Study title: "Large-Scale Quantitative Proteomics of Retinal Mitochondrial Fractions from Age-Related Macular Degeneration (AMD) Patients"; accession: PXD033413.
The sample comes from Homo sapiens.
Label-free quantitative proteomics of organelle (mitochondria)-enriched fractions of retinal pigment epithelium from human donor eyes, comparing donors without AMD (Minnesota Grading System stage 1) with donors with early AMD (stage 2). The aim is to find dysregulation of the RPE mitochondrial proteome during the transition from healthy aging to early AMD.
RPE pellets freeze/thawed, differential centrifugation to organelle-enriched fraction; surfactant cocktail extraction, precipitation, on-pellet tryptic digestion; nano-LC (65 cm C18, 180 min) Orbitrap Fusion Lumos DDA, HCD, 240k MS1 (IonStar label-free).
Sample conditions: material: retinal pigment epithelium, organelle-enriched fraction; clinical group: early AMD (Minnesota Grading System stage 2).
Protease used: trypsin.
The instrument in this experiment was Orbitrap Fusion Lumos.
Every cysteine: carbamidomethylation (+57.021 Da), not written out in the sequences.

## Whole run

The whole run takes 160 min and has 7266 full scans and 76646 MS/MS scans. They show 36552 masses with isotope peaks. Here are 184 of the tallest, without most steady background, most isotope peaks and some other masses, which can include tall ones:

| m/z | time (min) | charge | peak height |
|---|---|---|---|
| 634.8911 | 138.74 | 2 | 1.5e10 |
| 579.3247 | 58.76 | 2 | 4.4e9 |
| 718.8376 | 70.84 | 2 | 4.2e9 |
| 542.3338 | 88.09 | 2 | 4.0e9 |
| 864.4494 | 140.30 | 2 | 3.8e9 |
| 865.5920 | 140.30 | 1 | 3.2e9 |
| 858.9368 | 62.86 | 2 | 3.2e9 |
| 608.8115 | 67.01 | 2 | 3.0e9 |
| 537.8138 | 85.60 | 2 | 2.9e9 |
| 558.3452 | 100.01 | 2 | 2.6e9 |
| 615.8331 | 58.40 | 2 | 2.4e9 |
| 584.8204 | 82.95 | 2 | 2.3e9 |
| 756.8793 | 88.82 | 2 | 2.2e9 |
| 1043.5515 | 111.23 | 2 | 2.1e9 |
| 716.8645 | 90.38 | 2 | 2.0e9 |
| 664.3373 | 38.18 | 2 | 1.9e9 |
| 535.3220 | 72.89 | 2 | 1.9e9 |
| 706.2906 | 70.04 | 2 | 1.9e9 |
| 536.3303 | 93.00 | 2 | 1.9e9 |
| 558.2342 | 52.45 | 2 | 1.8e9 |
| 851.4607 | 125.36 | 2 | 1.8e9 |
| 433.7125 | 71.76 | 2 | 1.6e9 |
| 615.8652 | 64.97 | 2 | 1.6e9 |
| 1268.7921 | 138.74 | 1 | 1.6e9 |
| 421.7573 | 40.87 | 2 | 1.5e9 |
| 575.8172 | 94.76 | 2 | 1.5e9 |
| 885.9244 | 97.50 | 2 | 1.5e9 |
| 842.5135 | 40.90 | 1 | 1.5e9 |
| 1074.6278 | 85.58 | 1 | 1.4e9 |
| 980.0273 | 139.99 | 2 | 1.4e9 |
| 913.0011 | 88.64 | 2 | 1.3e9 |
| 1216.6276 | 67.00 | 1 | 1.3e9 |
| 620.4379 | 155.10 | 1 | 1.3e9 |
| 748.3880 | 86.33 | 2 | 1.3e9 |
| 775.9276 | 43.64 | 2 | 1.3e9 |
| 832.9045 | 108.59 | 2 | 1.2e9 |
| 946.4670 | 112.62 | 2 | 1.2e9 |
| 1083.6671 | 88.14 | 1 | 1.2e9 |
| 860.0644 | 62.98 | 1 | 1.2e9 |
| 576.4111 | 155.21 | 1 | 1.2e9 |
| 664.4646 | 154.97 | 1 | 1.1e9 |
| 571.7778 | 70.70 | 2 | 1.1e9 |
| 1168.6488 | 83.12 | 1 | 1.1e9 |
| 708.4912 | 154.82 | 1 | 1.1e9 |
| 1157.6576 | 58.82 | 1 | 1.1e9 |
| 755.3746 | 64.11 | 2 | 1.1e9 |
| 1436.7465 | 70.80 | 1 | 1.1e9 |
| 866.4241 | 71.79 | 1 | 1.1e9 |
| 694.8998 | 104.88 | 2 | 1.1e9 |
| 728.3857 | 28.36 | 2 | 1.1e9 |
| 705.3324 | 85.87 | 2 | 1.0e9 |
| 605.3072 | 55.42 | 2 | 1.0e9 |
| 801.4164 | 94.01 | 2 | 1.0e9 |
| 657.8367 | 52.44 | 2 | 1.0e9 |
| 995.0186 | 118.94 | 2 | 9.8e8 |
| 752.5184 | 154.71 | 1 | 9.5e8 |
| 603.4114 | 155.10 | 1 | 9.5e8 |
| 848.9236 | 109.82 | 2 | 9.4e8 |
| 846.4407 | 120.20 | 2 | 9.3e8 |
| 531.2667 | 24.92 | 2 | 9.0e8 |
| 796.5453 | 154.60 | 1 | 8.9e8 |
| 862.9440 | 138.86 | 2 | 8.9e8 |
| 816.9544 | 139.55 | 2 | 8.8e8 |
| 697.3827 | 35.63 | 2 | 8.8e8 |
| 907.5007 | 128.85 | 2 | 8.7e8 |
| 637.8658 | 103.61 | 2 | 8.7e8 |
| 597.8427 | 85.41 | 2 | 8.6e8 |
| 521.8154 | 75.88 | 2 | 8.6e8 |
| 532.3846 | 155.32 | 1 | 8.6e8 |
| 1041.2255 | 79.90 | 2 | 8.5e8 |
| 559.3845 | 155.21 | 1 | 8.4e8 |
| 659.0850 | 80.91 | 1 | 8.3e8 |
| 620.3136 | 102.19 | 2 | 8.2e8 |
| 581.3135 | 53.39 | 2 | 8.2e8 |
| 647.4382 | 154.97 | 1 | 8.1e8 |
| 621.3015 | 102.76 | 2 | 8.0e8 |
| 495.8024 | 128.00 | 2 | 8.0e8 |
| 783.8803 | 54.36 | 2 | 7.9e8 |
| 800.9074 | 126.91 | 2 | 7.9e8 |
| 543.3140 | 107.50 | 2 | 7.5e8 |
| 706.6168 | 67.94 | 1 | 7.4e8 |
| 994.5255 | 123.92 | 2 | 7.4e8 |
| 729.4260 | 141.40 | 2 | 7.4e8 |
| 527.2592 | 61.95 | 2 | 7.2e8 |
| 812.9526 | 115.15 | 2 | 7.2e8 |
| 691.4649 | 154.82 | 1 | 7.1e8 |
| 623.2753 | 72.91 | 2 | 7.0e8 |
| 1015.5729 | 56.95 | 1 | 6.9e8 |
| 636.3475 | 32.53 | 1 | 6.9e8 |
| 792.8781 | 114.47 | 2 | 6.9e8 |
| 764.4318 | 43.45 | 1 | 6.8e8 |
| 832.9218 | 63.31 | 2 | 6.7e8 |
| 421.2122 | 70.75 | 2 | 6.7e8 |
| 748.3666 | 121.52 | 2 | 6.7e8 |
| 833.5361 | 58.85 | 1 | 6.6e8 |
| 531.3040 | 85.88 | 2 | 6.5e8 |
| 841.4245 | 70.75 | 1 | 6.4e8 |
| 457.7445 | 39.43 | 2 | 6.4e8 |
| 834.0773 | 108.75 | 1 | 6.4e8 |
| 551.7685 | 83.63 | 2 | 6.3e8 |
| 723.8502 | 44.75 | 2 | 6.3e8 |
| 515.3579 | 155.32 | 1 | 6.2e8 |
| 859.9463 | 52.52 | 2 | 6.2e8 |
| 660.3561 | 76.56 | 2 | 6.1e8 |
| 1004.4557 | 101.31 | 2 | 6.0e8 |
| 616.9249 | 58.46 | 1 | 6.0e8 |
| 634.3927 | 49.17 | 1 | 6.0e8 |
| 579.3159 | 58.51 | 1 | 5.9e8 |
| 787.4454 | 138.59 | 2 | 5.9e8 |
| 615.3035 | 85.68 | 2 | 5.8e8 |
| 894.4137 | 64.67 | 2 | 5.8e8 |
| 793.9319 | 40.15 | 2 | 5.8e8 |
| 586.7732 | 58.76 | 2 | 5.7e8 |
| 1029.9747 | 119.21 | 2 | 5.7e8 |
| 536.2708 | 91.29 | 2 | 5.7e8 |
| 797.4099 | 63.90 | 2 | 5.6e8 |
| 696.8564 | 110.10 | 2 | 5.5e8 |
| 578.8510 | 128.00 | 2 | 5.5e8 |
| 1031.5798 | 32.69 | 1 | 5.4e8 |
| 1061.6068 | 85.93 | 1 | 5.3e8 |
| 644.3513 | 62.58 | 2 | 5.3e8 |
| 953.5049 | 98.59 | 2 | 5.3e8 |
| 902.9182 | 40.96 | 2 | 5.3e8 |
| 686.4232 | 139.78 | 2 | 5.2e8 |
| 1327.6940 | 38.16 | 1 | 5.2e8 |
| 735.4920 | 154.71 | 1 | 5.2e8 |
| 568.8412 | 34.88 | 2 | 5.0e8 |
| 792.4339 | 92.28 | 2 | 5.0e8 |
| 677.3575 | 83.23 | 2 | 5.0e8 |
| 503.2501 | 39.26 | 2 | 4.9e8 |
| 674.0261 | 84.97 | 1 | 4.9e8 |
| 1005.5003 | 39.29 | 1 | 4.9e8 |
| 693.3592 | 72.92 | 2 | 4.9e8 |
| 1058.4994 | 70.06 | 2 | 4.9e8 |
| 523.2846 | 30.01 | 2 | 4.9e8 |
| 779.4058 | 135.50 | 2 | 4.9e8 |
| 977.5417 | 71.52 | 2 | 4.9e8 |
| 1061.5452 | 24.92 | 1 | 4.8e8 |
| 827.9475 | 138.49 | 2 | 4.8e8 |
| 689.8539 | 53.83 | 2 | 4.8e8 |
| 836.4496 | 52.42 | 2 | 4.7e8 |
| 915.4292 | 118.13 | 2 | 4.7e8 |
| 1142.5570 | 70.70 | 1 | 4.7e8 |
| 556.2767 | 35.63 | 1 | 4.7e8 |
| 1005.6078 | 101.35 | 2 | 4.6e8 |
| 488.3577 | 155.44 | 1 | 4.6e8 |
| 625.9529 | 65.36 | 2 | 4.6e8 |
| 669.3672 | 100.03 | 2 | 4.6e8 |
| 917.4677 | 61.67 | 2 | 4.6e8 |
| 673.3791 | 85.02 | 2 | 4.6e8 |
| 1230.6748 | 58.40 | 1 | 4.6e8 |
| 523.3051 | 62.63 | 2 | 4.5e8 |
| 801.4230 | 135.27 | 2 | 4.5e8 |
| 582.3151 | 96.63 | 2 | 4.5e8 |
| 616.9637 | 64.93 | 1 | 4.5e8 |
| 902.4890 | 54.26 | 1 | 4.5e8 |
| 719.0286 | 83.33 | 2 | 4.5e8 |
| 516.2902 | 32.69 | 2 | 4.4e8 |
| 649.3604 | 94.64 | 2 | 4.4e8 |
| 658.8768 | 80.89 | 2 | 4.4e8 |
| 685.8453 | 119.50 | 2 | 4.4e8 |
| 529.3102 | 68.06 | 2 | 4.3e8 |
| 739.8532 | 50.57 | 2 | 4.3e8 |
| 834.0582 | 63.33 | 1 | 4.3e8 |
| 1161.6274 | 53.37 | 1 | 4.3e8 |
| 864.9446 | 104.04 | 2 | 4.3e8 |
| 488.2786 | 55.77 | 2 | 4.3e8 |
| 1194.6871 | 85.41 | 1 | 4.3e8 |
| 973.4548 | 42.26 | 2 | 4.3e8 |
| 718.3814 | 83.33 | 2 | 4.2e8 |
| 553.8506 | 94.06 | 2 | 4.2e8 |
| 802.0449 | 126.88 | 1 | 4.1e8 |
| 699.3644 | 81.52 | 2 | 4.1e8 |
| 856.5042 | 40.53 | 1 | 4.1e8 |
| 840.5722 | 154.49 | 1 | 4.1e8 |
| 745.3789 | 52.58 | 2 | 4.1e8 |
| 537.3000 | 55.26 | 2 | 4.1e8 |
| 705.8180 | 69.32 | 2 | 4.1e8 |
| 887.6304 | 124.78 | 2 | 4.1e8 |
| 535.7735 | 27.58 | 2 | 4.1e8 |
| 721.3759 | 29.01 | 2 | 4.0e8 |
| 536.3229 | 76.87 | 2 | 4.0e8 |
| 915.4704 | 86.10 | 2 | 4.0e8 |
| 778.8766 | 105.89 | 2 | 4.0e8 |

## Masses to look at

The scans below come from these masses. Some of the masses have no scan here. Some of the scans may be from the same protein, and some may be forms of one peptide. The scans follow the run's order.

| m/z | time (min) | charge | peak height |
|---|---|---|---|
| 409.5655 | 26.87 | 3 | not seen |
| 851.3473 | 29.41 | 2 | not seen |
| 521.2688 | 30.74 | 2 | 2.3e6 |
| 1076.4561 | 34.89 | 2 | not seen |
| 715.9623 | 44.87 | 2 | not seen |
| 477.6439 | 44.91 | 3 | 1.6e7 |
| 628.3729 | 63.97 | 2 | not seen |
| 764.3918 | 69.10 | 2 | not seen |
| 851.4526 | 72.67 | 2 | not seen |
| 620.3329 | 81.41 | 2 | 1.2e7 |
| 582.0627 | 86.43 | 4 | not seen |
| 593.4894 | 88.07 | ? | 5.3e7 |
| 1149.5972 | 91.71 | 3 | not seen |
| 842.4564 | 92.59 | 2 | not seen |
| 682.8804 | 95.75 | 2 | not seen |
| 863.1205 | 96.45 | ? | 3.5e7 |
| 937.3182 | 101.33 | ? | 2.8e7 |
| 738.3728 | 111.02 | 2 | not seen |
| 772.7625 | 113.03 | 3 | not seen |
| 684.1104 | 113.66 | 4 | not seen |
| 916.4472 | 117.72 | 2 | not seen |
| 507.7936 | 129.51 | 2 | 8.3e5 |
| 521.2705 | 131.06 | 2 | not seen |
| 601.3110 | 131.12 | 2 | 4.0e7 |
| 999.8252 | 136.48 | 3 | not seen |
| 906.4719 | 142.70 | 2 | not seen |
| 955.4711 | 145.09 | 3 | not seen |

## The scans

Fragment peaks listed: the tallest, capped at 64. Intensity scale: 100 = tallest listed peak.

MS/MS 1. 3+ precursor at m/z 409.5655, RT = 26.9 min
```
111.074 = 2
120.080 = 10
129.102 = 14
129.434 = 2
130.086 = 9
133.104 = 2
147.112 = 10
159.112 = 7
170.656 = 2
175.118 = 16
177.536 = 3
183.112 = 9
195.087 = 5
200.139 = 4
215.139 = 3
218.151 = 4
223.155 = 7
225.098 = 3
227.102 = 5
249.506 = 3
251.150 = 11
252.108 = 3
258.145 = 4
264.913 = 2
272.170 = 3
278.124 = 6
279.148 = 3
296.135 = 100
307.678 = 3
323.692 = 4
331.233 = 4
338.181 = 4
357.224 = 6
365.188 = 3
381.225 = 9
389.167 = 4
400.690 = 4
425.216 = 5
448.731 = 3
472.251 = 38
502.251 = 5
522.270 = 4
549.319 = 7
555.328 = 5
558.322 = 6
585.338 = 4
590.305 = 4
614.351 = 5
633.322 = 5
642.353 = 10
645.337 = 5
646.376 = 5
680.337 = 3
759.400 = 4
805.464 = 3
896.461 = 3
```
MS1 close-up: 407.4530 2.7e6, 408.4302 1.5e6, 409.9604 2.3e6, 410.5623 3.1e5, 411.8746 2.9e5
Match: RTVDLSSHLAK (prob. 0.99)
Protein: Dolichyl-diphosphooligosaccharide--protein glycosyltransferase subunit 1 (RPN1, P04843)
Matched peaks: 147.112 y1 +K, 218.151 y2 +A, 331.233 y3 +L, 555.328 y5 +SH, 642.353 y6 +S, 357.224 b3 +RTV, 472.251 b4 +D, 585.338 b5 +L, 759.400 b7 +SS, 896.461 b8 +H, 448.731 b8++, 129.102 y1-H2O, 130.086 y1-NH3, 200.139 y2-H2O, 338.181 int SHL, 425.216 int LSSH

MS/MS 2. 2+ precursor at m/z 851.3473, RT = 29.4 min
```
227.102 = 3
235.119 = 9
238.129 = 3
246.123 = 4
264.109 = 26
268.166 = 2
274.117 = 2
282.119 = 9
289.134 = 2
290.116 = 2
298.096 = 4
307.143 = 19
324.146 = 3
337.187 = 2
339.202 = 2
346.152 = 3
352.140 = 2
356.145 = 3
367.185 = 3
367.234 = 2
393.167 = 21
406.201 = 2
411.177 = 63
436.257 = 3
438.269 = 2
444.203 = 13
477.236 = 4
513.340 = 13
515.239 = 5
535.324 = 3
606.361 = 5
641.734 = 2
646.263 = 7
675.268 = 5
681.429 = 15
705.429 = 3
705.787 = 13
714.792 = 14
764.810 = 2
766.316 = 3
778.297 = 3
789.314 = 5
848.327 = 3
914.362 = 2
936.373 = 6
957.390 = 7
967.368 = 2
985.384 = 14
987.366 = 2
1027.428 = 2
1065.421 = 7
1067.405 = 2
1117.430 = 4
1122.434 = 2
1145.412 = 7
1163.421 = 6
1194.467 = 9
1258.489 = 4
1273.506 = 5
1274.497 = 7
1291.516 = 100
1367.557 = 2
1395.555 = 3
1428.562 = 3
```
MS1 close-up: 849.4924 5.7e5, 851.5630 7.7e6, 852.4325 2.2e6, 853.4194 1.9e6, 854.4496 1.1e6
Match: SWHPEEFNCAHCK (prob. 0.99)
Protein: PDZ and LIM domain protein 5 (PDLIM5, Q96HC4)
Matched peaks: 307.143 y2 +CK, 444.203 y3 +H, 515.239 y4 +A, 675.268 y5 +C, 789.314 y6 +N, 936.373 y7 +F, 1065.421 y8 +E, 1194.467 y9 +E, 1291.516 y10 +P, 646.263 y10++, 714.792 y11++ +H, 274.117 b2 +SW, 411.177 b3 +H, 766.316 b6 +PEE, 1027.428 b8 +FN, 1258.489 b10 +CA, 1395.555 b11 +H, 778.297 b12++ +C, 289.134 y2-H2O, 290.116 y2-NH3, 1273.506 y10-H2O, 1274.497 y10-NH3, 705.787 y11-H2O++, 393.167 b3-H2O, 246.123 a2, 1367.557 a11, 227.102 int PE, 235.119 int HP, 298.096 int HC, 324.146 int WH, 356.145 int PEE

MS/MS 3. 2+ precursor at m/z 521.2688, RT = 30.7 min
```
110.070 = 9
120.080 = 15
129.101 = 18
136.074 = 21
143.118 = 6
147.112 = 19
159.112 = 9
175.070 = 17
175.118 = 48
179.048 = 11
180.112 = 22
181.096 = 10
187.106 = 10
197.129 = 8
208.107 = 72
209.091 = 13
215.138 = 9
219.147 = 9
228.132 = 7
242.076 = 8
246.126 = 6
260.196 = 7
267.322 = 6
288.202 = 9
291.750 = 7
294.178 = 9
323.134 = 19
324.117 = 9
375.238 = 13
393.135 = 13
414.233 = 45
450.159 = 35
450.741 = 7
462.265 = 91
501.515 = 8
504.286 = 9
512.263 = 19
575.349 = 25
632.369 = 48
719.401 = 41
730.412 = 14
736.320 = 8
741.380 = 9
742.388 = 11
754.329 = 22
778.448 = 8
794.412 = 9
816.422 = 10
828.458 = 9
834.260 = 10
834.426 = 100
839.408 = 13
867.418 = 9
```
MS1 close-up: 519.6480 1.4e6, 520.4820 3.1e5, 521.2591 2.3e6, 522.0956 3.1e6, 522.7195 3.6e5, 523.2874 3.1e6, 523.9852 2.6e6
Match: QPD[Dehydrated]SGISSIR (prob. 0.45); else something else (prob. 0.55)
Protein: Dolichyl-diphosphooligosaccharide--protein glycosyltransferase subunit 1 (RPN1, P04843), if the peptide is right
Matched peaks: 175.118 y1 +R, 288.202 y2 +I, 375.238 y3 +S, 462.265 y4 +S, 575.349 y5 +I, 632.369 y6 +G, 719.401 y7 +S, 816.422 y8 +D[Dehydrated], 323.134 b3 +QPD[Dehydrated], 754.329 b8, 867.418 b9 +I, 208.107 b2-H2O, 209.091 b2-NH3, 393.135 b4-NH3, 450.159 b5-NH3, 736.320 b8-H2O, 512.263 p-H2O++, 175.070 int SS, 242.076 int D[Dehydrated]SG

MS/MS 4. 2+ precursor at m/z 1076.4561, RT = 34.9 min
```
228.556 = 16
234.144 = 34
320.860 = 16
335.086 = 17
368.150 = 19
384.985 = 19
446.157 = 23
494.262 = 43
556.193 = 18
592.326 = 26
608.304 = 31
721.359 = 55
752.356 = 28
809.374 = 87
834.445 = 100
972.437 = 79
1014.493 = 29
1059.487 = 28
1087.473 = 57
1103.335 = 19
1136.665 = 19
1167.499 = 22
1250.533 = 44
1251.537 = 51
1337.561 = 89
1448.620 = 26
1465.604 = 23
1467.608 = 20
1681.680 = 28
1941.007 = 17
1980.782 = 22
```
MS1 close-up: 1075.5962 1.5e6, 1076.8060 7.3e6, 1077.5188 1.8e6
Match: IDDQSQQSYDYGGSGGPYSK (prob. 0.99)
Protein: Protein YIPF5 (YIPF5, Q969M3)
Matched peaks: 234.144 y2 +SK, 494.262 y4 +PY, 608.304 y6 +GG, 752.356 y8 +GS, 809.374 y9 +G, 972.437 y10 +Y, 1087.473 y11 +D, 1250.533 y12 +Y, 1337.561 y13 +S, 1465.604 y14 +Q, 1448.620 y14-NH3, 1251.537 y12 isotope

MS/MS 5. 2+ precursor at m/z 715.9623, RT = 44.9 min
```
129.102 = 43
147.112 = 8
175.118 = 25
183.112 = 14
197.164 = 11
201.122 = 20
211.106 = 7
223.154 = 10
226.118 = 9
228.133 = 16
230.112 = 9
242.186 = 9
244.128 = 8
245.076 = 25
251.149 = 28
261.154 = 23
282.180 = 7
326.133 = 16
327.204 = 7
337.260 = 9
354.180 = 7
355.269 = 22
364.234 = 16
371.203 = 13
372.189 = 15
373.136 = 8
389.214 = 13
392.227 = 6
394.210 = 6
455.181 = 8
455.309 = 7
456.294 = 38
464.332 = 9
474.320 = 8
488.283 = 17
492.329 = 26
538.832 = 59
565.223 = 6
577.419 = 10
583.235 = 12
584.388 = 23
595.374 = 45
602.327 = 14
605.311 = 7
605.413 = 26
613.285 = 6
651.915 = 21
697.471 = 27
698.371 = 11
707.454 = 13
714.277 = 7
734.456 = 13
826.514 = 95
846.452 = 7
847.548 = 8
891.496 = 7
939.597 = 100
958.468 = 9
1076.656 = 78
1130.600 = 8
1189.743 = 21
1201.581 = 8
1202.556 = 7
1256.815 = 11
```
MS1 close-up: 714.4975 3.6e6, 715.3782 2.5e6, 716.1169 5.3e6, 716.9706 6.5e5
Match: KLIHLEIKPAIR (prob. 0.99)
Protein: Dual specificity mitogen-activated protein kinase kinase 1 (MAP2K1, Q02750) (or a close relative)
Matched peaks: 175.118 y1 +R, 456.294 y4 +PAI, 584.388 y5 +K, 697.471 y6 +I, 826.514 y7 +E, 939.597 y8 +L, 1076.656 y9 +H, 538.832 y9++, 1189.743 y10 +I, 595.374 y10++, 651.915 y11++ +L, 242.186 b2 +KL, 355.269 b3 +I, 492.329 b4 +H, 605.413 b5 +L, 734.456 b6 +E, 1256.815 b11, 337.260 b3-H2O, 474.320 b4-H2O, 464.332 a4, 577.419 a5, 707.454 p-NH3++, 223.154 int IH-CO, 251.149 int IH, 282.180 int PAI, 364.234 int LIH

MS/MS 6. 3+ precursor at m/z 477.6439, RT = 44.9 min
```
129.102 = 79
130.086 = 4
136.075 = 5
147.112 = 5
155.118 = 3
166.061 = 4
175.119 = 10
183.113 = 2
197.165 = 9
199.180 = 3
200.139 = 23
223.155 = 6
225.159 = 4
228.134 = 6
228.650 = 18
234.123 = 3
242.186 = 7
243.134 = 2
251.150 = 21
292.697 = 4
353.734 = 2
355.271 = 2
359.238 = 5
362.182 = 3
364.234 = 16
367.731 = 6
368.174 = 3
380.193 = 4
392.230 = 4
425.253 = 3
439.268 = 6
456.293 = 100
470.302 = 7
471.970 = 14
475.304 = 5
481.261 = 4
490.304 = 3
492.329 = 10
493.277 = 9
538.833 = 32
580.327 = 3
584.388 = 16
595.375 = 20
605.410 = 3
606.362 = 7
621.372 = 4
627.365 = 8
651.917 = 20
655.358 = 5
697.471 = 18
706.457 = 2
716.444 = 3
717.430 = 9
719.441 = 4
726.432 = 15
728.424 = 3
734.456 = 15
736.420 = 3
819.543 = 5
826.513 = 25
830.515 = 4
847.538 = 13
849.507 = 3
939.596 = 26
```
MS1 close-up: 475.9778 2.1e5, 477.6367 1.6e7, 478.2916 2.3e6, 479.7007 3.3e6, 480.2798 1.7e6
The same neutral mass as scan 5, in a different charge state and at about the same time. Shared peaks include that scan's y4, y5, y6, y7, y8, y9++, y10++ and y11++.
Match: KLIHLEIKPAIR (prob. 0.99)
Protein: Dual specificity mitogen-activated protein kinase kinase 1 (MAP2K1, Q02750) (or a close relative)
Matched peaks: 175.119 y1 +R, 359.238 y3 +AI, 456.293 y4 +P, 228.650 y4++, 584.388 y5 +K, 292.697 y5++, 697.471 y6 +I, 826.513 y7 +E, 939.596 y8 +L, 470.302 y8++, 538.833 y9++ +H, 595.375 y10++ +I, 651.917 y11++ +L, 242.186 b2 +KL, 355.271 b3 +I, 492.329 b4 +H, 605.410 b5 +L, 734.456 b6 +E, 367.731 b6++, 847.538 b7 +I, 439.268 y4-NH3, 225.159 b2-NH3, 475.304 b4-NH3, 716.444 b6-H2O, 717.430 b6-NH3, 830.515 b7-NH3, 706.457 a6, 819.543 a7, 471.970 p-NH3+++, 223.155 int IH-CO, 243.134 int LE, 251.150 int IH, 362.182 int HLE-H2O, 364.234 int LIH, 380.193 int HLE, 493.277 int IHLE

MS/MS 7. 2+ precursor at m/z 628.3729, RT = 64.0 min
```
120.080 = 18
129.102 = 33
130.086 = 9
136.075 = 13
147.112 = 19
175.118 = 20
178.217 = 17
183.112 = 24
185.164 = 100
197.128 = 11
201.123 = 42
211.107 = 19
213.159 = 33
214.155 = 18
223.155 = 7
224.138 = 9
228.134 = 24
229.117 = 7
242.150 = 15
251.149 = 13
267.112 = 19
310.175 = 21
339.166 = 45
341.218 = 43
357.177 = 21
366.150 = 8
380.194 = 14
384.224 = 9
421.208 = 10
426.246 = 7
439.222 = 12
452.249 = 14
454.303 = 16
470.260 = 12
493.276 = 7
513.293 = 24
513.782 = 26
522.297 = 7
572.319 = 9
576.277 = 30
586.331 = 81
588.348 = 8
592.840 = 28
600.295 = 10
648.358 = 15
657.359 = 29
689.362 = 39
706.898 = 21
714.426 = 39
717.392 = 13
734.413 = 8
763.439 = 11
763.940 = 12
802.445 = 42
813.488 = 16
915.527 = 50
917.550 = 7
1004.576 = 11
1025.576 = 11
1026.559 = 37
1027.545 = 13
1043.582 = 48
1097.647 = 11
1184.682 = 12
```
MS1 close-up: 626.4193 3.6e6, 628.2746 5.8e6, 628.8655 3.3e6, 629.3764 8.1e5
Match: LVQLILHEYK (prob. 0.99)
Protein: Developmentally-regulated GTP-binding protein 2 (DRG2, P55039)
Matched peaks: 147.112 y1 +K, 310.175 y2 +Y, 439.222 y3 +E, 576.277 y4 +H, 689.362 y5 +L, 802.445 y6 +I, 915.527 y7 +L, 1043.582 y8 +Q, 522.297 y8++, 213.159 b2 +LV, 341.218 b3 +Q, 454.303 b4 +L, 129.102 y1-H2O, 130.086 y1-NH3, 421.208 y3-H2O, 1025.576 y8-H2O, 1026.559 y8-NH3, 513.293 y8-H2O++, 513.782 y8-NH3++, 185.164 a2, 214.155 int QL-CO, 223.155 int LH-CO, 228.134 int VQ, 242.150 int QL, 251.149 int LH, 380.194 int LHE, 493.276 int ILHE, 136.075 imm(Y)

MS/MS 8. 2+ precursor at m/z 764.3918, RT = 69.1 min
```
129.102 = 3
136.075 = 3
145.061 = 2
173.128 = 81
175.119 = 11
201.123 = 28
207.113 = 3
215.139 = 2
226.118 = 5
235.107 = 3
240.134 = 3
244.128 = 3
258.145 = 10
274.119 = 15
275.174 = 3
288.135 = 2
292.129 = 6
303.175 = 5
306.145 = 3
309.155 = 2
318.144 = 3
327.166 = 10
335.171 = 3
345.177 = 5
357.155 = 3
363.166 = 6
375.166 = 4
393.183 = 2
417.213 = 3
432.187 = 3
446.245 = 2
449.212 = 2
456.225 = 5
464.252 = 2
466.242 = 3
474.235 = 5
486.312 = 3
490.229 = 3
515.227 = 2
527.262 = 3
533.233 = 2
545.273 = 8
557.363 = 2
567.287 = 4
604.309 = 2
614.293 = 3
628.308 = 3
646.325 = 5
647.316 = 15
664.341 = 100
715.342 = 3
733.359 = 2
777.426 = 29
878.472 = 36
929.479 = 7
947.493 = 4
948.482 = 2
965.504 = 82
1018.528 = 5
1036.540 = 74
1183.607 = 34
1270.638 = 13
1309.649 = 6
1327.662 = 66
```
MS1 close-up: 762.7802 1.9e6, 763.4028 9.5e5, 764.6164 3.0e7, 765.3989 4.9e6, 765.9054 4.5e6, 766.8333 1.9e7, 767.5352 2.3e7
Match: TVGSFASTLPTYQR (prob. 0.99)
Protein: Protein EFR3 homolog B (EFR3B, Q9Y2G0)
Matched peaks: 175.119 y1 +R, 303.175 y2 +Q, 466.242 y3 +Y, 567.287 y4 +T, 664.341 y5 +P, 777.426 y6 +L, 878.472 y7 +T, 965.504 y8 +S, 1036.540 y9 +A, 1183.607 y10 +F, 1270.638 y11 +S, 1327.662 y12 +G, 201.123 b2 +TV, 258.145 b3 +G, 345.177 b4 +S, 449.212 y3-NH3, 646.325 y5-H2O, 647.316 y5-NH3, 947.493 y8-H2O, 948.482 y8-NH3, 1018.528 y9-H2O, 1309.649 y12-H2O, 240.134 b3-H2O, 327.166 b4-H2O, 474.235 b5-H2O, 545.273 b6-H2O, 173.128 a2, 145.061 int GS, 207.113 int SF-CO, 215.139 int TL, 226.118 int VGS-H2O, 235.107 int SF, 244.128 int VGS, 288.135 int SFA-H2O, 292.129 int YQ, 306.145 int SFA, 363.166 int GSFA, 490.229 int PTYQ, 136.075 imm(Y)

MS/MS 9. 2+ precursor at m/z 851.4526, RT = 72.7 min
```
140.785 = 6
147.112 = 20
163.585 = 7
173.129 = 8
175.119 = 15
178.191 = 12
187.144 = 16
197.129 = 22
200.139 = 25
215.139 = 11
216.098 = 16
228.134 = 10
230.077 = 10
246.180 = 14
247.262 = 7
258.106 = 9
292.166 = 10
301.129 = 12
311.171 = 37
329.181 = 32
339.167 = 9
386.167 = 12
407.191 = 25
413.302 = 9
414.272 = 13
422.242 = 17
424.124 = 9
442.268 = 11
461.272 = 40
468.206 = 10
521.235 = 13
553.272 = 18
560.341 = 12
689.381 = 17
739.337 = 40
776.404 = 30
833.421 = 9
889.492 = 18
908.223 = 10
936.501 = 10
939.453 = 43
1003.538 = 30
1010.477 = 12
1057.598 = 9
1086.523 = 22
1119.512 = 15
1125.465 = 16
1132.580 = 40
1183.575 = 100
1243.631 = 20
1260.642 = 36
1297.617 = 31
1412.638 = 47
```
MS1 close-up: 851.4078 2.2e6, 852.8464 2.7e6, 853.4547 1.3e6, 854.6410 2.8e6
Match: LTNLQENLSEVSQVK (prob. 0.99)
Protein: CAP-Gly domain-containing linker protein 1 (CLIP1, P30622)
Matched peaks: 147.112 y1 +K, 246.180 y2 +V, 461.272 y4 +SQ, 560.341 y5 +V, 689.381 y6 +E, 776.404 y7 +S, 889.492 y8 +L, 1003.538 y9 +N, 1132.580 y10 +E, 1260.642 y11 +Q, 215.139 b2 +LT, 329.181 b3 +N, 442.268 b4 +L, 197.129 b2-H2O, 311.171 b3-H2O, 187.144 a2, 414.272 a4
Further peaks fit a co-eluting peptide: YKDNPFSLGESFGSR [z=2] - 175.119 y1, 292.166 b2, 407.191 b3, 521.235 b4, 553.272 y5, 739.337 y7, 939.453 y9, 1086.523 y10, 1183.575 y11, 1297.617 y12, 1412.638 y13

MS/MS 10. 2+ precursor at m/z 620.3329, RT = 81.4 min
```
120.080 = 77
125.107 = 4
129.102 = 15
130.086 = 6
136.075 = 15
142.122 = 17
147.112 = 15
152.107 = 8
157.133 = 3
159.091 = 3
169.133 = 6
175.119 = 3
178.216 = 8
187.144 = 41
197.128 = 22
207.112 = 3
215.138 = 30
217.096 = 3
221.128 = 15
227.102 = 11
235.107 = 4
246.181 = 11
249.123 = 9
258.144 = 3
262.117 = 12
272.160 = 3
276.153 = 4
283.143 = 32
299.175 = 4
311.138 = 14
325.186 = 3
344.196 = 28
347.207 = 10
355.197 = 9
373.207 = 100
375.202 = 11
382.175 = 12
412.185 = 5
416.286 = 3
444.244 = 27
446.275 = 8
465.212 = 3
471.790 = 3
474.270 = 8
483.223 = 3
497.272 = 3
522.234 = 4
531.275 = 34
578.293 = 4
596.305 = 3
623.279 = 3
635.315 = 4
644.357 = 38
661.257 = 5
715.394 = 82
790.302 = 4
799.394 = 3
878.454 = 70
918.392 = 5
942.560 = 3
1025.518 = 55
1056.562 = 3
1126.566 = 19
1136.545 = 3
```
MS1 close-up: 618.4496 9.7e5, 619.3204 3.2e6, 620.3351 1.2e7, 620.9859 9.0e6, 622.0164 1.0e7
Match: LTFYALSAPEK (prob. 0.99)
Protein: Protein EFR3 homolog B (EFR3B, Q9Y2G0)
Matched peaks: 147.112 y1 +K, 276.153 y2 +E, 373.207 y3 +P, 444.244 y4 +A, 531.275 y5 +S, 644.357 y6 +L, 715.394 y7 +A, 878.454 y8 +Y, 1025.518 y9 +F, 1126.566 y10 +T, 215.138 b2 +LT, 596.305 b5 +FYA, 129.102 y1-H2O, 130.086 y1-NH3, 258.144 y2-H2O, 355.197 y3-H2O, 197.128 b2-H2O, 344.196 b3-H2O, 578.293 b5-H2O, 187.144 a2, 207.112 int YA-CO, 221.128 int TF-CO, 227.102 int PE, 235.107 int YA, 249.123 int TF, 272.160 int ALS, 283.143 int FY-CO, 311.138 int FY, 382.175 int FYA, 412.185 int TFY, 483.223 int TFYA, 120.080 imm(F), 136.075 imm(Y)

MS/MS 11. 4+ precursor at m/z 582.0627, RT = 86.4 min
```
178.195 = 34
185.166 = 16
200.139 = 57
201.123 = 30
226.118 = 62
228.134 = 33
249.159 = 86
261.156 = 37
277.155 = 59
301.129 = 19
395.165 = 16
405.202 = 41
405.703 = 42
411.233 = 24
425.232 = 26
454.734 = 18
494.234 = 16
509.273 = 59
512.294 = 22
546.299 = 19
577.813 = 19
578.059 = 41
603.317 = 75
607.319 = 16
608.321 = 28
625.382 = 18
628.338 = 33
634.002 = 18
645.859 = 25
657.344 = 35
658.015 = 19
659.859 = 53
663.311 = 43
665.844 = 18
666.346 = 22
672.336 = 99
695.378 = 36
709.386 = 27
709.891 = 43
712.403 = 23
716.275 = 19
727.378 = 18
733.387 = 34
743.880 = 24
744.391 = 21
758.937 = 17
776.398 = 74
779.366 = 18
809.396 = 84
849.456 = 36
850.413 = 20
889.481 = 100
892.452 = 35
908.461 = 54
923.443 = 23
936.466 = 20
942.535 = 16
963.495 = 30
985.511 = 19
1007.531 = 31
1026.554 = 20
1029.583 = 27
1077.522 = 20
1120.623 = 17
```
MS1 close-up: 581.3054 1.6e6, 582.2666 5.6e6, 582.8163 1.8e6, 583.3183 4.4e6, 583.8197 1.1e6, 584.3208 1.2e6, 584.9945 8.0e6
Match: KNLVEQHIQDIVVHYTFNK (prob. 0.99)
Protein: Dolichyl-diphosphooligosaccharide--protein glycosyltransferase subunit 1 (RPN1, P04843)
Matched peaks: 261.156 y2 +NK, 509.273 y4 +TF, 672.336 y5 +Y, 809.396 y6 +H, 405.202 y6++, 908.461 y7 +V, 454.734 y7++, 1007.531 y8 +V, 1120.623 y9 +I, 985.511 y16++, 657.344 y16+++, 712.403 b6, 849.456 b7 +H, 425.232 b7++, 603.317 b10++ +IQD, 659.859 b11++ +I, 709.386 b12++ +V, 758.937 b13++ +V, 226.118 b2-NH3, 695.378 b6-NH3, 577.813 p-NH3++++, 395.165 int EQH, 494.234 int VEQH, 405.703 y6++ isotope, 578.059 p-NH3++++ isotope, 709.891 b12++ isotope

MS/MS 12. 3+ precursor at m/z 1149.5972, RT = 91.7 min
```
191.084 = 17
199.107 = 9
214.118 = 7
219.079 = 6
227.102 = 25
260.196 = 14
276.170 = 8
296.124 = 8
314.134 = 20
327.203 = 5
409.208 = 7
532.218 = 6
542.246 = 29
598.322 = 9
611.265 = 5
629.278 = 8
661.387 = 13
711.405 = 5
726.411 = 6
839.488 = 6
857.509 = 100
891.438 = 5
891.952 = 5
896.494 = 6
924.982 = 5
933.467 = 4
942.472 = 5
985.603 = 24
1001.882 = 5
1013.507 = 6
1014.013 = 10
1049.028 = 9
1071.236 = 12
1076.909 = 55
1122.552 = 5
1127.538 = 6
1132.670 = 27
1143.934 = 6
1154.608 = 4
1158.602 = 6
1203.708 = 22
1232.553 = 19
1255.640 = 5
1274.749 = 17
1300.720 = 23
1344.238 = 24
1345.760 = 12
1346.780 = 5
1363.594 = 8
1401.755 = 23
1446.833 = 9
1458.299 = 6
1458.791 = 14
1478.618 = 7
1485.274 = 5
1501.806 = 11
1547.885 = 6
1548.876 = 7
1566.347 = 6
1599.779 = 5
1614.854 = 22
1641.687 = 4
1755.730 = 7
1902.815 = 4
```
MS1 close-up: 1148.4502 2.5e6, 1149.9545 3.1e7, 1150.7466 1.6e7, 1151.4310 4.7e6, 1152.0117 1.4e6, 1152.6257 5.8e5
Match: SMPESLDSPTSGR[Methyl]P[Oxidation]GVTSLTAAAAFKPVGSTGVIK (prob. 0.35); else something else (prob. 0.65)
Protein: PDZ and LIM domain protein 5 (PDLIM5, Q96HC4), if the peptide is right
Matched peaks: 260.196 y2 +IK, 661.387 y7, 857.509 y9 +PV, 985.603 y10 +K, 1132.670 y11 +F, 1203.708 y12 +A, 1274.749 y13 +A, 1300.720 y27++, 1344.238 y28++ +S, 1401.755 y29++ +D, 1458.299 y30++ +L, 1501.806 y31++ +S, 1566.347 y32++ +E, 1614.854 y33++ +P, 1076.909 y33+++, 219.079 b2 +SM, 1122.552 b23++, 839.488 y9-H2O, 191.084 a2, 1143.934 p-NH3+++, 199.107 int PT, 214.118 int AAA, 227.102 int PE, 276.170 int FK, 296.124 int PES-H2O, 314.134 int PES, 542.246 int PESLD, 629.278 int PESLDS, 1458.791 y30++ isotope

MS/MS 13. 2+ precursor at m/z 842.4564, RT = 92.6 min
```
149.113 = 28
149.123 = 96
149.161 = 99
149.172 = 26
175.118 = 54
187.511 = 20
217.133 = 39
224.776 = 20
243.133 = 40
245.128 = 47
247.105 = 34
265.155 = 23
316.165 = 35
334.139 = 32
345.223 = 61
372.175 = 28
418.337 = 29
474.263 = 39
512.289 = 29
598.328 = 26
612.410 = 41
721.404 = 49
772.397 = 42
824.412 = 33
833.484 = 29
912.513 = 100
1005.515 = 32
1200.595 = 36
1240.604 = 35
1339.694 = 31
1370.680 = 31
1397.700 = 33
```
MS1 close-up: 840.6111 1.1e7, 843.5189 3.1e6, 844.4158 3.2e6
Match: LEEMLRPLVEEGLR (prob. 0.90)
Protein: Delta-aminolevulinic acid dehydratase (ALAD, P13716)
Matched peaks: 175.118 y1 +R, 345.223 y3 +GL, 474.263 y4 +E, 912.513 y8, 243.133 b2 +LE, 372.175 b3 +E, 772.397 b6 +MLR, 1339.694 b11

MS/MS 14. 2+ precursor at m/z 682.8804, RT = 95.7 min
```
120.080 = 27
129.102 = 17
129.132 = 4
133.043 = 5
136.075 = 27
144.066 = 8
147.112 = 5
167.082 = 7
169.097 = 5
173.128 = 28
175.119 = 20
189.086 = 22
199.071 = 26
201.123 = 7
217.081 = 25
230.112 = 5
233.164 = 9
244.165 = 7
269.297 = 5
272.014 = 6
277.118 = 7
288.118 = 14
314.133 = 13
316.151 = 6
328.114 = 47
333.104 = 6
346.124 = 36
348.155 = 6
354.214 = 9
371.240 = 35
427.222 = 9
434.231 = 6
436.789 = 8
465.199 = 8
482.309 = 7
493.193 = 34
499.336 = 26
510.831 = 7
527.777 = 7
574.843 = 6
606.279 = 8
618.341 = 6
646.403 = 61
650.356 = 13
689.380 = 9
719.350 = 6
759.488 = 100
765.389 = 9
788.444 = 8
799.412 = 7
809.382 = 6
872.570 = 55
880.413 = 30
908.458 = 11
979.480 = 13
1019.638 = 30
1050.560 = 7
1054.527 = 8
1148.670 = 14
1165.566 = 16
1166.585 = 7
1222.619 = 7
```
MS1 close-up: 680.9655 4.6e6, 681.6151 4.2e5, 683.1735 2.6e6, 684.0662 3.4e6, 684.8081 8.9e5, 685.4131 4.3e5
Match: DTEFILFKPVR (prob. 0.99)
Protein: Conserved oligomeric Golgi complex subunit 3 (COG3, Q96JB2)
Matched peaks: 175.119 y1 +R, 371.240 y3 +PV, 499.336 y4 +K, 646.403 y5 +F, 759.488 y6 +L, 872.570 y7 +I, 436.789 y7++, 1019.638 y8 +F, 1148.670 y9 +E, 574.843 y9++, 217.081 b2 +DT, 346.124 b3 +E, 493.193 b4 +F, 606.279 b5 +I, 354.214 y3-NH3, 482.309 y4-NH3, 199.071 b2-H2O, 328.114 b3-H2O, 189.086 a2, 465.199 a4, 277.118 int EF, 120.080 imm(F)

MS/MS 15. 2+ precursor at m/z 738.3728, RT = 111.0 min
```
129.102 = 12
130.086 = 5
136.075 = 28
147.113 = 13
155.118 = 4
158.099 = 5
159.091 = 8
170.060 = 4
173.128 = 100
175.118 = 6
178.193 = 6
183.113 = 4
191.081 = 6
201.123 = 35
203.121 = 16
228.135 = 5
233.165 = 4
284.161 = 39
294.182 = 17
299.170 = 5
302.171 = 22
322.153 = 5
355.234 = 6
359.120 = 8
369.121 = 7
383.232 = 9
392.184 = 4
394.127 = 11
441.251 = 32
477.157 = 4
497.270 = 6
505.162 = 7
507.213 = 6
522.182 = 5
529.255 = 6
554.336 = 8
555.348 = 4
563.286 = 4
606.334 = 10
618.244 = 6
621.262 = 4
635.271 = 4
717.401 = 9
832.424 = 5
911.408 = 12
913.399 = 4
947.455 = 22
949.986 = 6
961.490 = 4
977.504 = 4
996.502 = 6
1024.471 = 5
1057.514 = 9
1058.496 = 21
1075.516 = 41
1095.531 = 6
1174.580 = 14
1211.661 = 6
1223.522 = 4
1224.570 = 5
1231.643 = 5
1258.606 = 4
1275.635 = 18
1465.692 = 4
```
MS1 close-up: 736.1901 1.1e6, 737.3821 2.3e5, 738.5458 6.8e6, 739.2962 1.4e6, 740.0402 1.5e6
Match: SLTVQDDYIFFK (prob. 0.99)
Protein: VPS10 domain-containing receptor SorCS2 (SORCS2, Q96PQ0)
Matched peaks: 147.113 y1 +K, 294.182 y2 +F, 441.251 y3 +F, 554.336 y4 +I, 717.401 y5 +Y, 832.424 y6 +D, 947.455 y7 +D, 1075.516 y8 +Q, 1174.580 y9 +V, 1275.635 y10 +T, 201.123 b2 +SL, 302.171 b3 +T, 129.102 y1-H2O, 130.086 y1-NH3, 1057.514 y8-H2O, 1058.496 y8-NH3, 529.255 y8-H2O++, 1258.606 y10-NH3, 183.113 b2-H2O, 284.161 b3-H2O, 383.232 b4-H2O, 173.128 a2, 228.135 int VQ, 359.120 int QDD, 392.184 int DYI, 394.127 int DDY, 507.213 int DDYI, 522.182 int QDDY, 136.075 imm(Y)

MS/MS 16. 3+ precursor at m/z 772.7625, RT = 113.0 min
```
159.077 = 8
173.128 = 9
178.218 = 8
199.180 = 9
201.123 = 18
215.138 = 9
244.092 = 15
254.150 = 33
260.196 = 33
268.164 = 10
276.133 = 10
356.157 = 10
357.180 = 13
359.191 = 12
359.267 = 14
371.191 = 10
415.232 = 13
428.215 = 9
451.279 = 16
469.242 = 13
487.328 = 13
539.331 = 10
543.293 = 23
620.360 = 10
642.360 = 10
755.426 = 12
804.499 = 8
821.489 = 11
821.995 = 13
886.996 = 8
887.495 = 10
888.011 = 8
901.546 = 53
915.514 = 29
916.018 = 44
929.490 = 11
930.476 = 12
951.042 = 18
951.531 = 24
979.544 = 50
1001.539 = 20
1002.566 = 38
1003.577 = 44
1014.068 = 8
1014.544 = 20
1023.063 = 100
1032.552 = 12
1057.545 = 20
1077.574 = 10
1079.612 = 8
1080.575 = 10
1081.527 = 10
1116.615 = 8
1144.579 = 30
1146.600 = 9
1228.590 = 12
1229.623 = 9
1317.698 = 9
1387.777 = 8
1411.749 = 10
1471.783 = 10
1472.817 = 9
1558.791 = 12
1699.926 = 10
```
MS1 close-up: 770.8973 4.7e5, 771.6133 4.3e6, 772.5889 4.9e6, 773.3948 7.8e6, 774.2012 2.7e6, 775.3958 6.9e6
Match: GTISGAGMVRPTSVTPGLFQVLK (prob. 0.99)
Protein: Solute carrier family 25 member 33 (SLC25A33, Q9BSK2)
Matched peaks: 260.196 y2 +LK, 359.267 y3 +V, 487.328 y4 +Q, 804.499 y7 +GLF, 901.546 y8 +P, 451.279 y8++, 821.489 y15++, 886.996 y16++ +M, 915.514 y17++ +G, 951.042 y18++ +A, 979.544 y19++ +G, 1023.063 y20++ +S, 1079.612 y21++ +I, 159.077 b2 +GT, 359.191 b4 +IS, 930.476 b10, 1014.068 y20-H2O++, 1014.544 y20-NH3++, 254.150 b3-H2O, 469.242 b6-H2O, 173.128 int IS-CO, 201.123 int IS, 215.138 int TI, 268.164 int PGL, 276.133 int FQ, 415.232 int PGLF, 543.293 int PGLFQ, 642.360 int PGLFQV, 821.995 y15++ isotope, 887.495 y16++ isotope, 916.018 y17++ isotope

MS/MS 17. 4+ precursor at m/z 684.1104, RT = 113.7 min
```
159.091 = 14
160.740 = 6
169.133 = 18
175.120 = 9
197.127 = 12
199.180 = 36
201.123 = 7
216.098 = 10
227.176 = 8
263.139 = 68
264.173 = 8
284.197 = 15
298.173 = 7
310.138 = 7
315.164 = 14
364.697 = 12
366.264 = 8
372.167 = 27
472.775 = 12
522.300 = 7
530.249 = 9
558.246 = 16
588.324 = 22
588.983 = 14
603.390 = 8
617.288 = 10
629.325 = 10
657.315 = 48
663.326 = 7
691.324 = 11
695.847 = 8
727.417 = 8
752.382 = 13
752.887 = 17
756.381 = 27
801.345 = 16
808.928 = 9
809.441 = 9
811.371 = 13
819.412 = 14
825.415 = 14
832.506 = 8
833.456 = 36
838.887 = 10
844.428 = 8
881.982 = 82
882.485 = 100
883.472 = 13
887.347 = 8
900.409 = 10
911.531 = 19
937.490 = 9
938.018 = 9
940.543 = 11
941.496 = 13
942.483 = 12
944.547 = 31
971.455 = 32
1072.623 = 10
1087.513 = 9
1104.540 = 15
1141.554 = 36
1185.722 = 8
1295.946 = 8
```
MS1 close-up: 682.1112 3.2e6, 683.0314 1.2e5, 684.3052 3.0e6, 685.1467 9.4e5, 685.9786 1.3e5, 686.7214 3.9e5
Match: YAHWVVSQPPDMHLKPLMTELLK (prob. 0.99)
Protein: Transportin-2 (TNPO2, O14787)
Matched peaks: 944.547 y8, 472.775 y8++, 1185.722 y10 +LK, 727.417 y12++ +MH, 833.456 y14++ +PD, 881.982 y15++ +P, 588.324 y15+++, 372.167 b3 +YAH, 558.246 b4 +W, 657.315 b5 +V, 756.381 b6 +V, 825.415 b21+++, 937.490 y16-NH3++, 530.249 a4, 310.138 int PPD, 315.164 int VSQ, 691.324 int PPDMHL, 159.091 imm(W), 882.485 y15++ isotope
Further peaks fit a co-eluting peptide: LIGLAVDYFDGGK [z=2] - 227.176 b2, 284.197 b3, 801.345 y7, 900.409 y8, 1141.554 y11

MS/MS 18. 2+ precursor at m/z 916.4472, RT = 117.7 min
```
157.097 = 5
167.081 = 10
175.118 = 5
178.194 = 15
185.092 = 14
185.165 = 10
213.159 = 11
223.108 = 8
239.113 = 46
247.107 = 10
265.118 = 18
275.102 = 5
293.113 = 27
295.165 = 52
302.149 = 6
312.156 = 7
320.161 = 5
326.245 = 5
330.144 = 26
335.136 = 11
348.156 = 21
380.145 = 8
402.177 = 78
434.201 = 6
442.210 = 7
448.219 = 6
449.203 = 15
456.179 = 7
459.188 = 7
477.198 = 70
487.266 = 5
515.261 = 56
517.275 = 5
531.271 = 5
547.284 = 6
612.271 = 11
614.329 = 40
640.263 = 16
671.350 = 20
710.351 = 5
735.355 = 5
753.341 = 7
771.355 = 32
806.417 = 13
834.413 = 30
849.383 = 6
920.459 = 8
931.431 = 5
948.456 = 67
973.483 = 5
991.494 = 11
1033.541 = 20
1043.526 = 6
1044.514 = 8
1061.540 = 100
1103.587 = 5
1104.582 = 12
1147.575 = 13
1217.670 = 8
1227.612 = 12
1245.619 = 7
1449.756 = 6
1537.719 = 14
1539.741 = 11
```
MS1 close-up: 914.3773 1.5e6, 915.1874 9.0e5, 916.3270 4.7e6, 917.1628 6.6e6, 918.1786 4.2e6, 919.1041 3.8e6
Match: THYIVGYNLPSYEYL (prob. 0.99)
Protein: Dolichyl-diphosphooligosaccharide--protein glycosyltransferase subunit 1 (RPN1, P04843)
Matched peaks: 295.165 y2 +YL, 771.355 y6, 239.113 b2 +TH, 402.177 b3 +Y, 515.261 b4 +I, 614.329 b5 +V, 671.350 b6 +G, 834.413 b7 +Y, 948.456 b8 +N, 1061.540 b9 +L, 531.271 b9++, 1245.619 b11 +PS, 1537.719 b13 +YE, 753.341 y6-H2O, 931.431 b8-NH3, 1043.526 b9-H2O, 1044.514 b9-NH3, 1227.612 b11-H2O, 487.266 a4, 806.417 a7, 920.459 a8, 1033.541 a9, 157.097 int VG, 167.081 int PS-H2O, 185.092 int PS, 185.165 int IV-CO, 213.159 int IV, 265.118 int YE-CO, 275.102 int YE-H2O, 293.113 int YE, 320.161 int VGY, 330.144 int PSY-H2O, 335.136 int GYN, 348.156 int PSY, 380.145 int SYE, 434.201 int VGYN, 448.219 int GYNL, 456.179 int YEY, 477.198 int PSYE, 640.263 int PSYEY

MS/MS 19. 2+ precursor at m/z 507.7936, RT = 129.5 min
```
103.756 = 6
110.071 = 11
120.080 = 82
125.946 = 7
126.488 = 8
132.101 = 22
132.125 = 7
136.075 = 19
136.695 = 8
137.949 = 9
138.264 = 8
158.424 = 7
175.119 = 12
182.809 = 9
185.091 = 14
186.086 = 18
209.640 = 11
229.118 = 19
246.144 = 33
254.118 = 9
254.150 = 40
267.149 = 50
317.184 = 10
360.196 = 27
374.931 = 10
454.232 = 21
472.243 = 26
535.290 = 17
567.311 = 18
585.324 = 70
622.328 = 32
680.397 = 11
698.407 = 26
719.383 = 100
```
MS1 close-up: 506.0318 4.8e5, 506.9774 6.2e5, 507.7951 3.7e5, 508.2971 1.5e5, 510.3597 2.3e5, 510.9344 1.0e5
Match: SPSSLLIANL (prob. 0.99)
Protein: Protein FAM91A1 (FAM91A1, Q658Y4)
Matched peaks: 132.101 y1 +L, 246.144 y2 +N, 317.184 y3 +A, 185.091 b2 +SP, 472.243 b5 +SSL, 585.324 b6 +L, 698.407 b7 +I, 229.118 y2-NH3, 254.118 b3-H2O, 454.232 b5-H2O, 567.311 b6-H2O, 680.397 b7-H2O

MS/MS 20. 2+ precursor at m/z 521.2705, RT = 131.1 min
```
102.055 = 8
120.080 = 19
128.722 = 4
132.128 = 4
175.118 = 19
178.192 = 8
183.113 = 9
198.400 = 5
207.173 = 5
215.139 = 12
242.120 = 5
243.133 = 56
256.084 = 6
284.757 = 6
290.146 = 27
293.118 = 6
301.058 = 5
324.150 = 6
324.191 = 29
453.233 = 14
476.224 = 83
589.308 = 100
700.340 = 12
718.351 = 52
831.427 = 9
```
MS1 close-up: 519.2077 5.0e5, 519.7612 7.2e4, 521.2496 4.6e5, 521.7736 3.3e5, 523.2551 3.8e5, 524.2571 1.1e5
Match: [Gln->pyro-Glu]-QVLELWDR (prob. 0.99)
Protein: Transmembrane protein 245 (TMEM245, Q9H330)
Matched peaks: 175.118 y1 +R, 290.146 y2 +D, 476.224 y3 +W, 589.308 y4 +L, 718.351 y5 +E, 831.427 y6 +L, 324.191 b3 +[Gln->pyro-Glu]-QVL, 453.233 b4 +E, 700.340 y5-H2O, 183.113 a2, 215.139 int LE-CO, 243.133 int LE, 102.055 imm(E)

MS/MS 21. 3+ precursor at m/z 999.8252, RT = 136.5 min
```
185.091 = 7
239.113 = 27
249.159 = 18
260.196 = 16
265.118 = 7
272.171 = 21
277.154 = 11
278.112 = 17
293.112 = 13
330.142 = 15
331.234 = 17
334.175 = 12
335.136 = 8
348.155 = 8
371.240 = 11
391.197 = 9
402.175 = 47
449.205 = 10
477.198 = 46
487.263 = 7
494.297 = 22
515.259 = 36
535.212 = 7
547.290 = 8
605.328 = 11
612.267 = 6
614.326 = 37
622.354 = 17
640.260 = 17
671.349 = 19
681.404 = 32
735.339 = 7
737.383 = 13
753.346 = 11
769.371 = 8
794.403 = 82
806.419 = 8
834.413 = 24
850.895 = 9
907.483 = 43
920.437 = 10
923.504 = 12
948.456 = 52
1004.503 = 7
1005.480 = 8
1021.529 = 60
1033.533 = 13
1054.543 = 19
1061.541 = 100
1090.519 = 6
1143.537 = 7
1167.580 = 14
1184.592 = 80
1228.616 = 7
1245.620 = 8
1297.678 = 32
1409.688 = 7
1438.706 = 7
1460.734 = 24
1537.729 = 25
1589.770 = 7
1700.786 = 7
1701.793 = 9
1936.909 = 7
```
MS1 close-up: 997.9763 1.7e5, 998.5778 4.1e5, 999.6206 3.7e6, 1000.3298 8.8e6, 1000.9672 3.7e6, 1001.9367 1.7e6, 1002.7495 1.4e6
Relative to scan 18, the neutral mass is about 1165.57 Da heavier. Shared peaks include scan 18's b4, b5, b6, b7, b8, b9, b11 and b13. Shifted by that mass: that scan's y2 to 1460.734 (y12 here), y6 to 1936.909 (y16 here).
Match: THYIVGYNLPSYEYLYNLGDQYALK (prob. 0.99)
Protein: Dolichyl-diphosphooligosaccharide--protein glycosyltransferase subunit 1 (RPN1, P04843)
Matched peaks: 260.196 y2 +LK, 331.234 y3 +A, 494.297 y4 +Y, 622.354 y5 +Q, 737.383 y6 +D, 794.403 y7 +G, 907.483 y8 +L, 1021.529 y9 +N, 1184.592 y10 +Y, 1297.678 y11 +L, 1460.734 y12 +Y, 1589.770 y13 +E, 920.437 y15++ +SY, 1936.909 y16 +P, 239.113 b2 +TH, 402.175 b3 +Y, 515.259 b4 +I, 614.326 b5 +V, 671.349 b6 +G, 834.413 b7 +Y, 948.456 b8 +N, 1061.541 b9 +L, 1245.620 b11 +PS, 1537.729 b13 +YE, 769.371 b13++, 1700.786 b14 +Y, 850.895 b14++, 605.328 y5-NH3, 1004.503 y9-NH3, 487.263 a4, 806.419 a7, 185.091 int PS, 249.159 int YI-CO, 265.118 int YE-CO, 277.154 int YI, 278.112 int YN, 293.112 int YE, 330.142 int PSY-H2O, 335.136 int GYN, 348.155 int PSY, 391.197 int YNL, 477.198 int PSYE, 640.260 int PSYEY, 753.346 int PSYEYL, 1701.793 b14 isotope
Further peaks fit a co-eluting peptide: AVYLGELPHDQDVVEYIMNQPNVVPR [z=3] - 272.171 y2, 334.175 b3, 371.240 y3, 681.404 y6, 923.504 y8, 1054.543 y9

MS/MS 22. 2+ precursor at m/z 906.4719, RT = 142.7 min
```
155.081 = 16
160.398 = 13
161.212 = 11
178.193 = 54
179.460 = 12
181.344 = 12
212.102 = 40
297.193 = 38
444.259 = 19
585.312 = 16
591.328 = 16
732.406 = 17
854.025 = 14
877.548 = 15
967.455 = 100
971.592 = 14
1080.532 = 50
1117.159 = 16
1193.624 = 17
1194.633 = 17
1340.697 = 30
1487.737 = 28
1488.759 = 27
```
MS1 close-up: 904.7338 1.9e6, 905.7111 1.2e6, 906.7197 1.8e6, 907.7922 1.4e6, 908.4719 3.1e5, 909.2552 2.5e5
Match: GPGLFFILPCTDSFIK (prob. 0.90)
Protein: Stomatin (STOM, P27105)
Matched peaks: 967.455 y8, 1080.532 y9 +L, 1193.624 y10 +I, 1340.697 y11 +F, 1487.737 y12 +F, 155.081 b2 +GP, 212.102 b3 +G, 732.406 b7, 1194.633 y10 isotope

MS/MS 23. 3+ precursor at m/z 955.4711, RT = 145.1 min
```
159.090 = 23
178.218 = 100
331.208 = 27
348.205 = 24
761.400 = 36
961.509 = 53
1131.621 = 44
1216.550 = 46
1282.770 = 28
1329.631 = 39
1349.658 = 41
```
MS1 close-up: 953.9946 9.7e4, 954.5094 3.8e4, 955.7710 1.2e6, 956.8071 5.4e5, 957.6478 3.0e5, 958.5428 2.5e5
Match: LQGTHYSVQSDIWSMGLSLVEMAVGR (prob. 0.60); else something else (prob. 0.40)
Protein: Dual specificity mitogen-activated protein kinase kinase 1 (MAP2K1, Q02750), if the peptide is right
Matched peaks: 331.208 y3 +VGR, 761.400 y7, 961.509 y9 +SL, 1131.621 y11 +GL, 1216.550 b11, 1329.631 b12 +I, 159.090 imm(W)

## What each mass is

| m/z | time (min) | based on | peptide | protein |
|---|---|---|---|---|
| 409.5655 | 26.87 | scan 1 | RTVDLSSHLAK | RPN1 |
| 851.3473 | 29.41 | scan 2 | SWHPEEFNCAHCK | PDLIM5 |
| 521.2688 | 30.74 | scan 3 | QPD[Dehydrated]SGISSIR (only a guess) | RPN1, if the peptide is right |
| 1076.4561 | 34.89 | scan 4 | IDDQSQQSYDYGGSGGPYSK | YIPF5 |
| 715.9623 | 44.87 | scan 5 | KLIHLEIKPAIR | MAP2K1 (or a close relative) |
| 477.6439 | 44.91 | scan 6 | KLIHLEIKPAIR | MAP2K1 (or a close relative) |
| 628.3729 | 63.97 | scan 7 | LVQLILHEYK | DRG2 |
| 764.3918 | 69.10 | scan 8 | TVGSFASTLPTYQR | EFR3B |
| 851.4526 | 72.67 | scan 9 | LTNLQENLSEVSQVK | CLIP1 |
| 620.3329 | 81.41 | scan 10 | LTFYALSAPEK | EFR3B |
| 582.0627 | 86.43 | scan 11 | KNLVEQHIQDIVVHYTFNK | RPN1 |
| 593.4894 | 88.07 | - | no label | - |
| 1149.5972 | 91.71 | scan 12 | SMPESLDSPTSGR[Methyl]P[Oxidation]GVTSLTAAAAFKPVGSTGVIK (only a guess) | PDLIM5, if the peptide is right |
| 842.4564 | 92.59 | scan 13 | LEEMLRPLVEEGLR | ALAD |
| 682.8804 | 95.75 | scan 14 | DTEFILFKPVR | COG3 |
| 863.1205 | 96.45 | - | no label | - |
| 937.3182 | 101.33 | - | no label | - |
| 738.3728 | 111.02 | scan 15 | SLTVQDDYIFFK | SORCS2 |
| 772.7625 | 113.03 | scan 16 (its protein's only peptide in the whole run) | GTISGAGMVRPTSVTPGLFQVLK | SLC25A33 (rests on one peptide) |
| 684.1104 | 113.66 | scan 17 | YAHWVVSQPPDMHLKPLMTELLK | TNPO2 |
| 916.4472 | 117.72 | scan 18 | THYIVGYNLPSYEYL | RPN1 |
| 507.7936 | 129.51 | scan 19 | SPSSLLIANL | FAM91A1 |
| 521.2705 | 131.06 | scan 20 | [Gln->pyro-Glu]-QVLELWDR | TMEM245 |
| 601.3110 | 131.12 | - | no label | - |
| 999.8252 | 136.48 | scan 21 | THYIVGYNLPSYEYLYNLGDQYALK | RPN1 |
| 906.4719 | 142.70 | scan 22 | GPGLFFILPCTDSFIK | STOM |
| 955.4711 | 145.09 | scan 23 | LQGTHYSVQSDIWSMGLSLVEMAVGR (uncertain) | MAP2K1, if the peptide is right |

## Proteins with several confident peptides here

- Scans 1, 11, 18 and 21: 4 peptides of Dolichyl-diphosphooligosaccharide--protein glycosyltransferase subunit 1 (RPN1, P04843). These scans cover residues 38-48, 328-352 and 414-432 of its 607 residues. Scan 3 may belong here too.
- Scans 8 and 10: 2 peptides of Protein EFR3 homolog B (EFR3B, Q9Y2G0). These scans cover residues 39-49 and 381-394 of its 817 residues.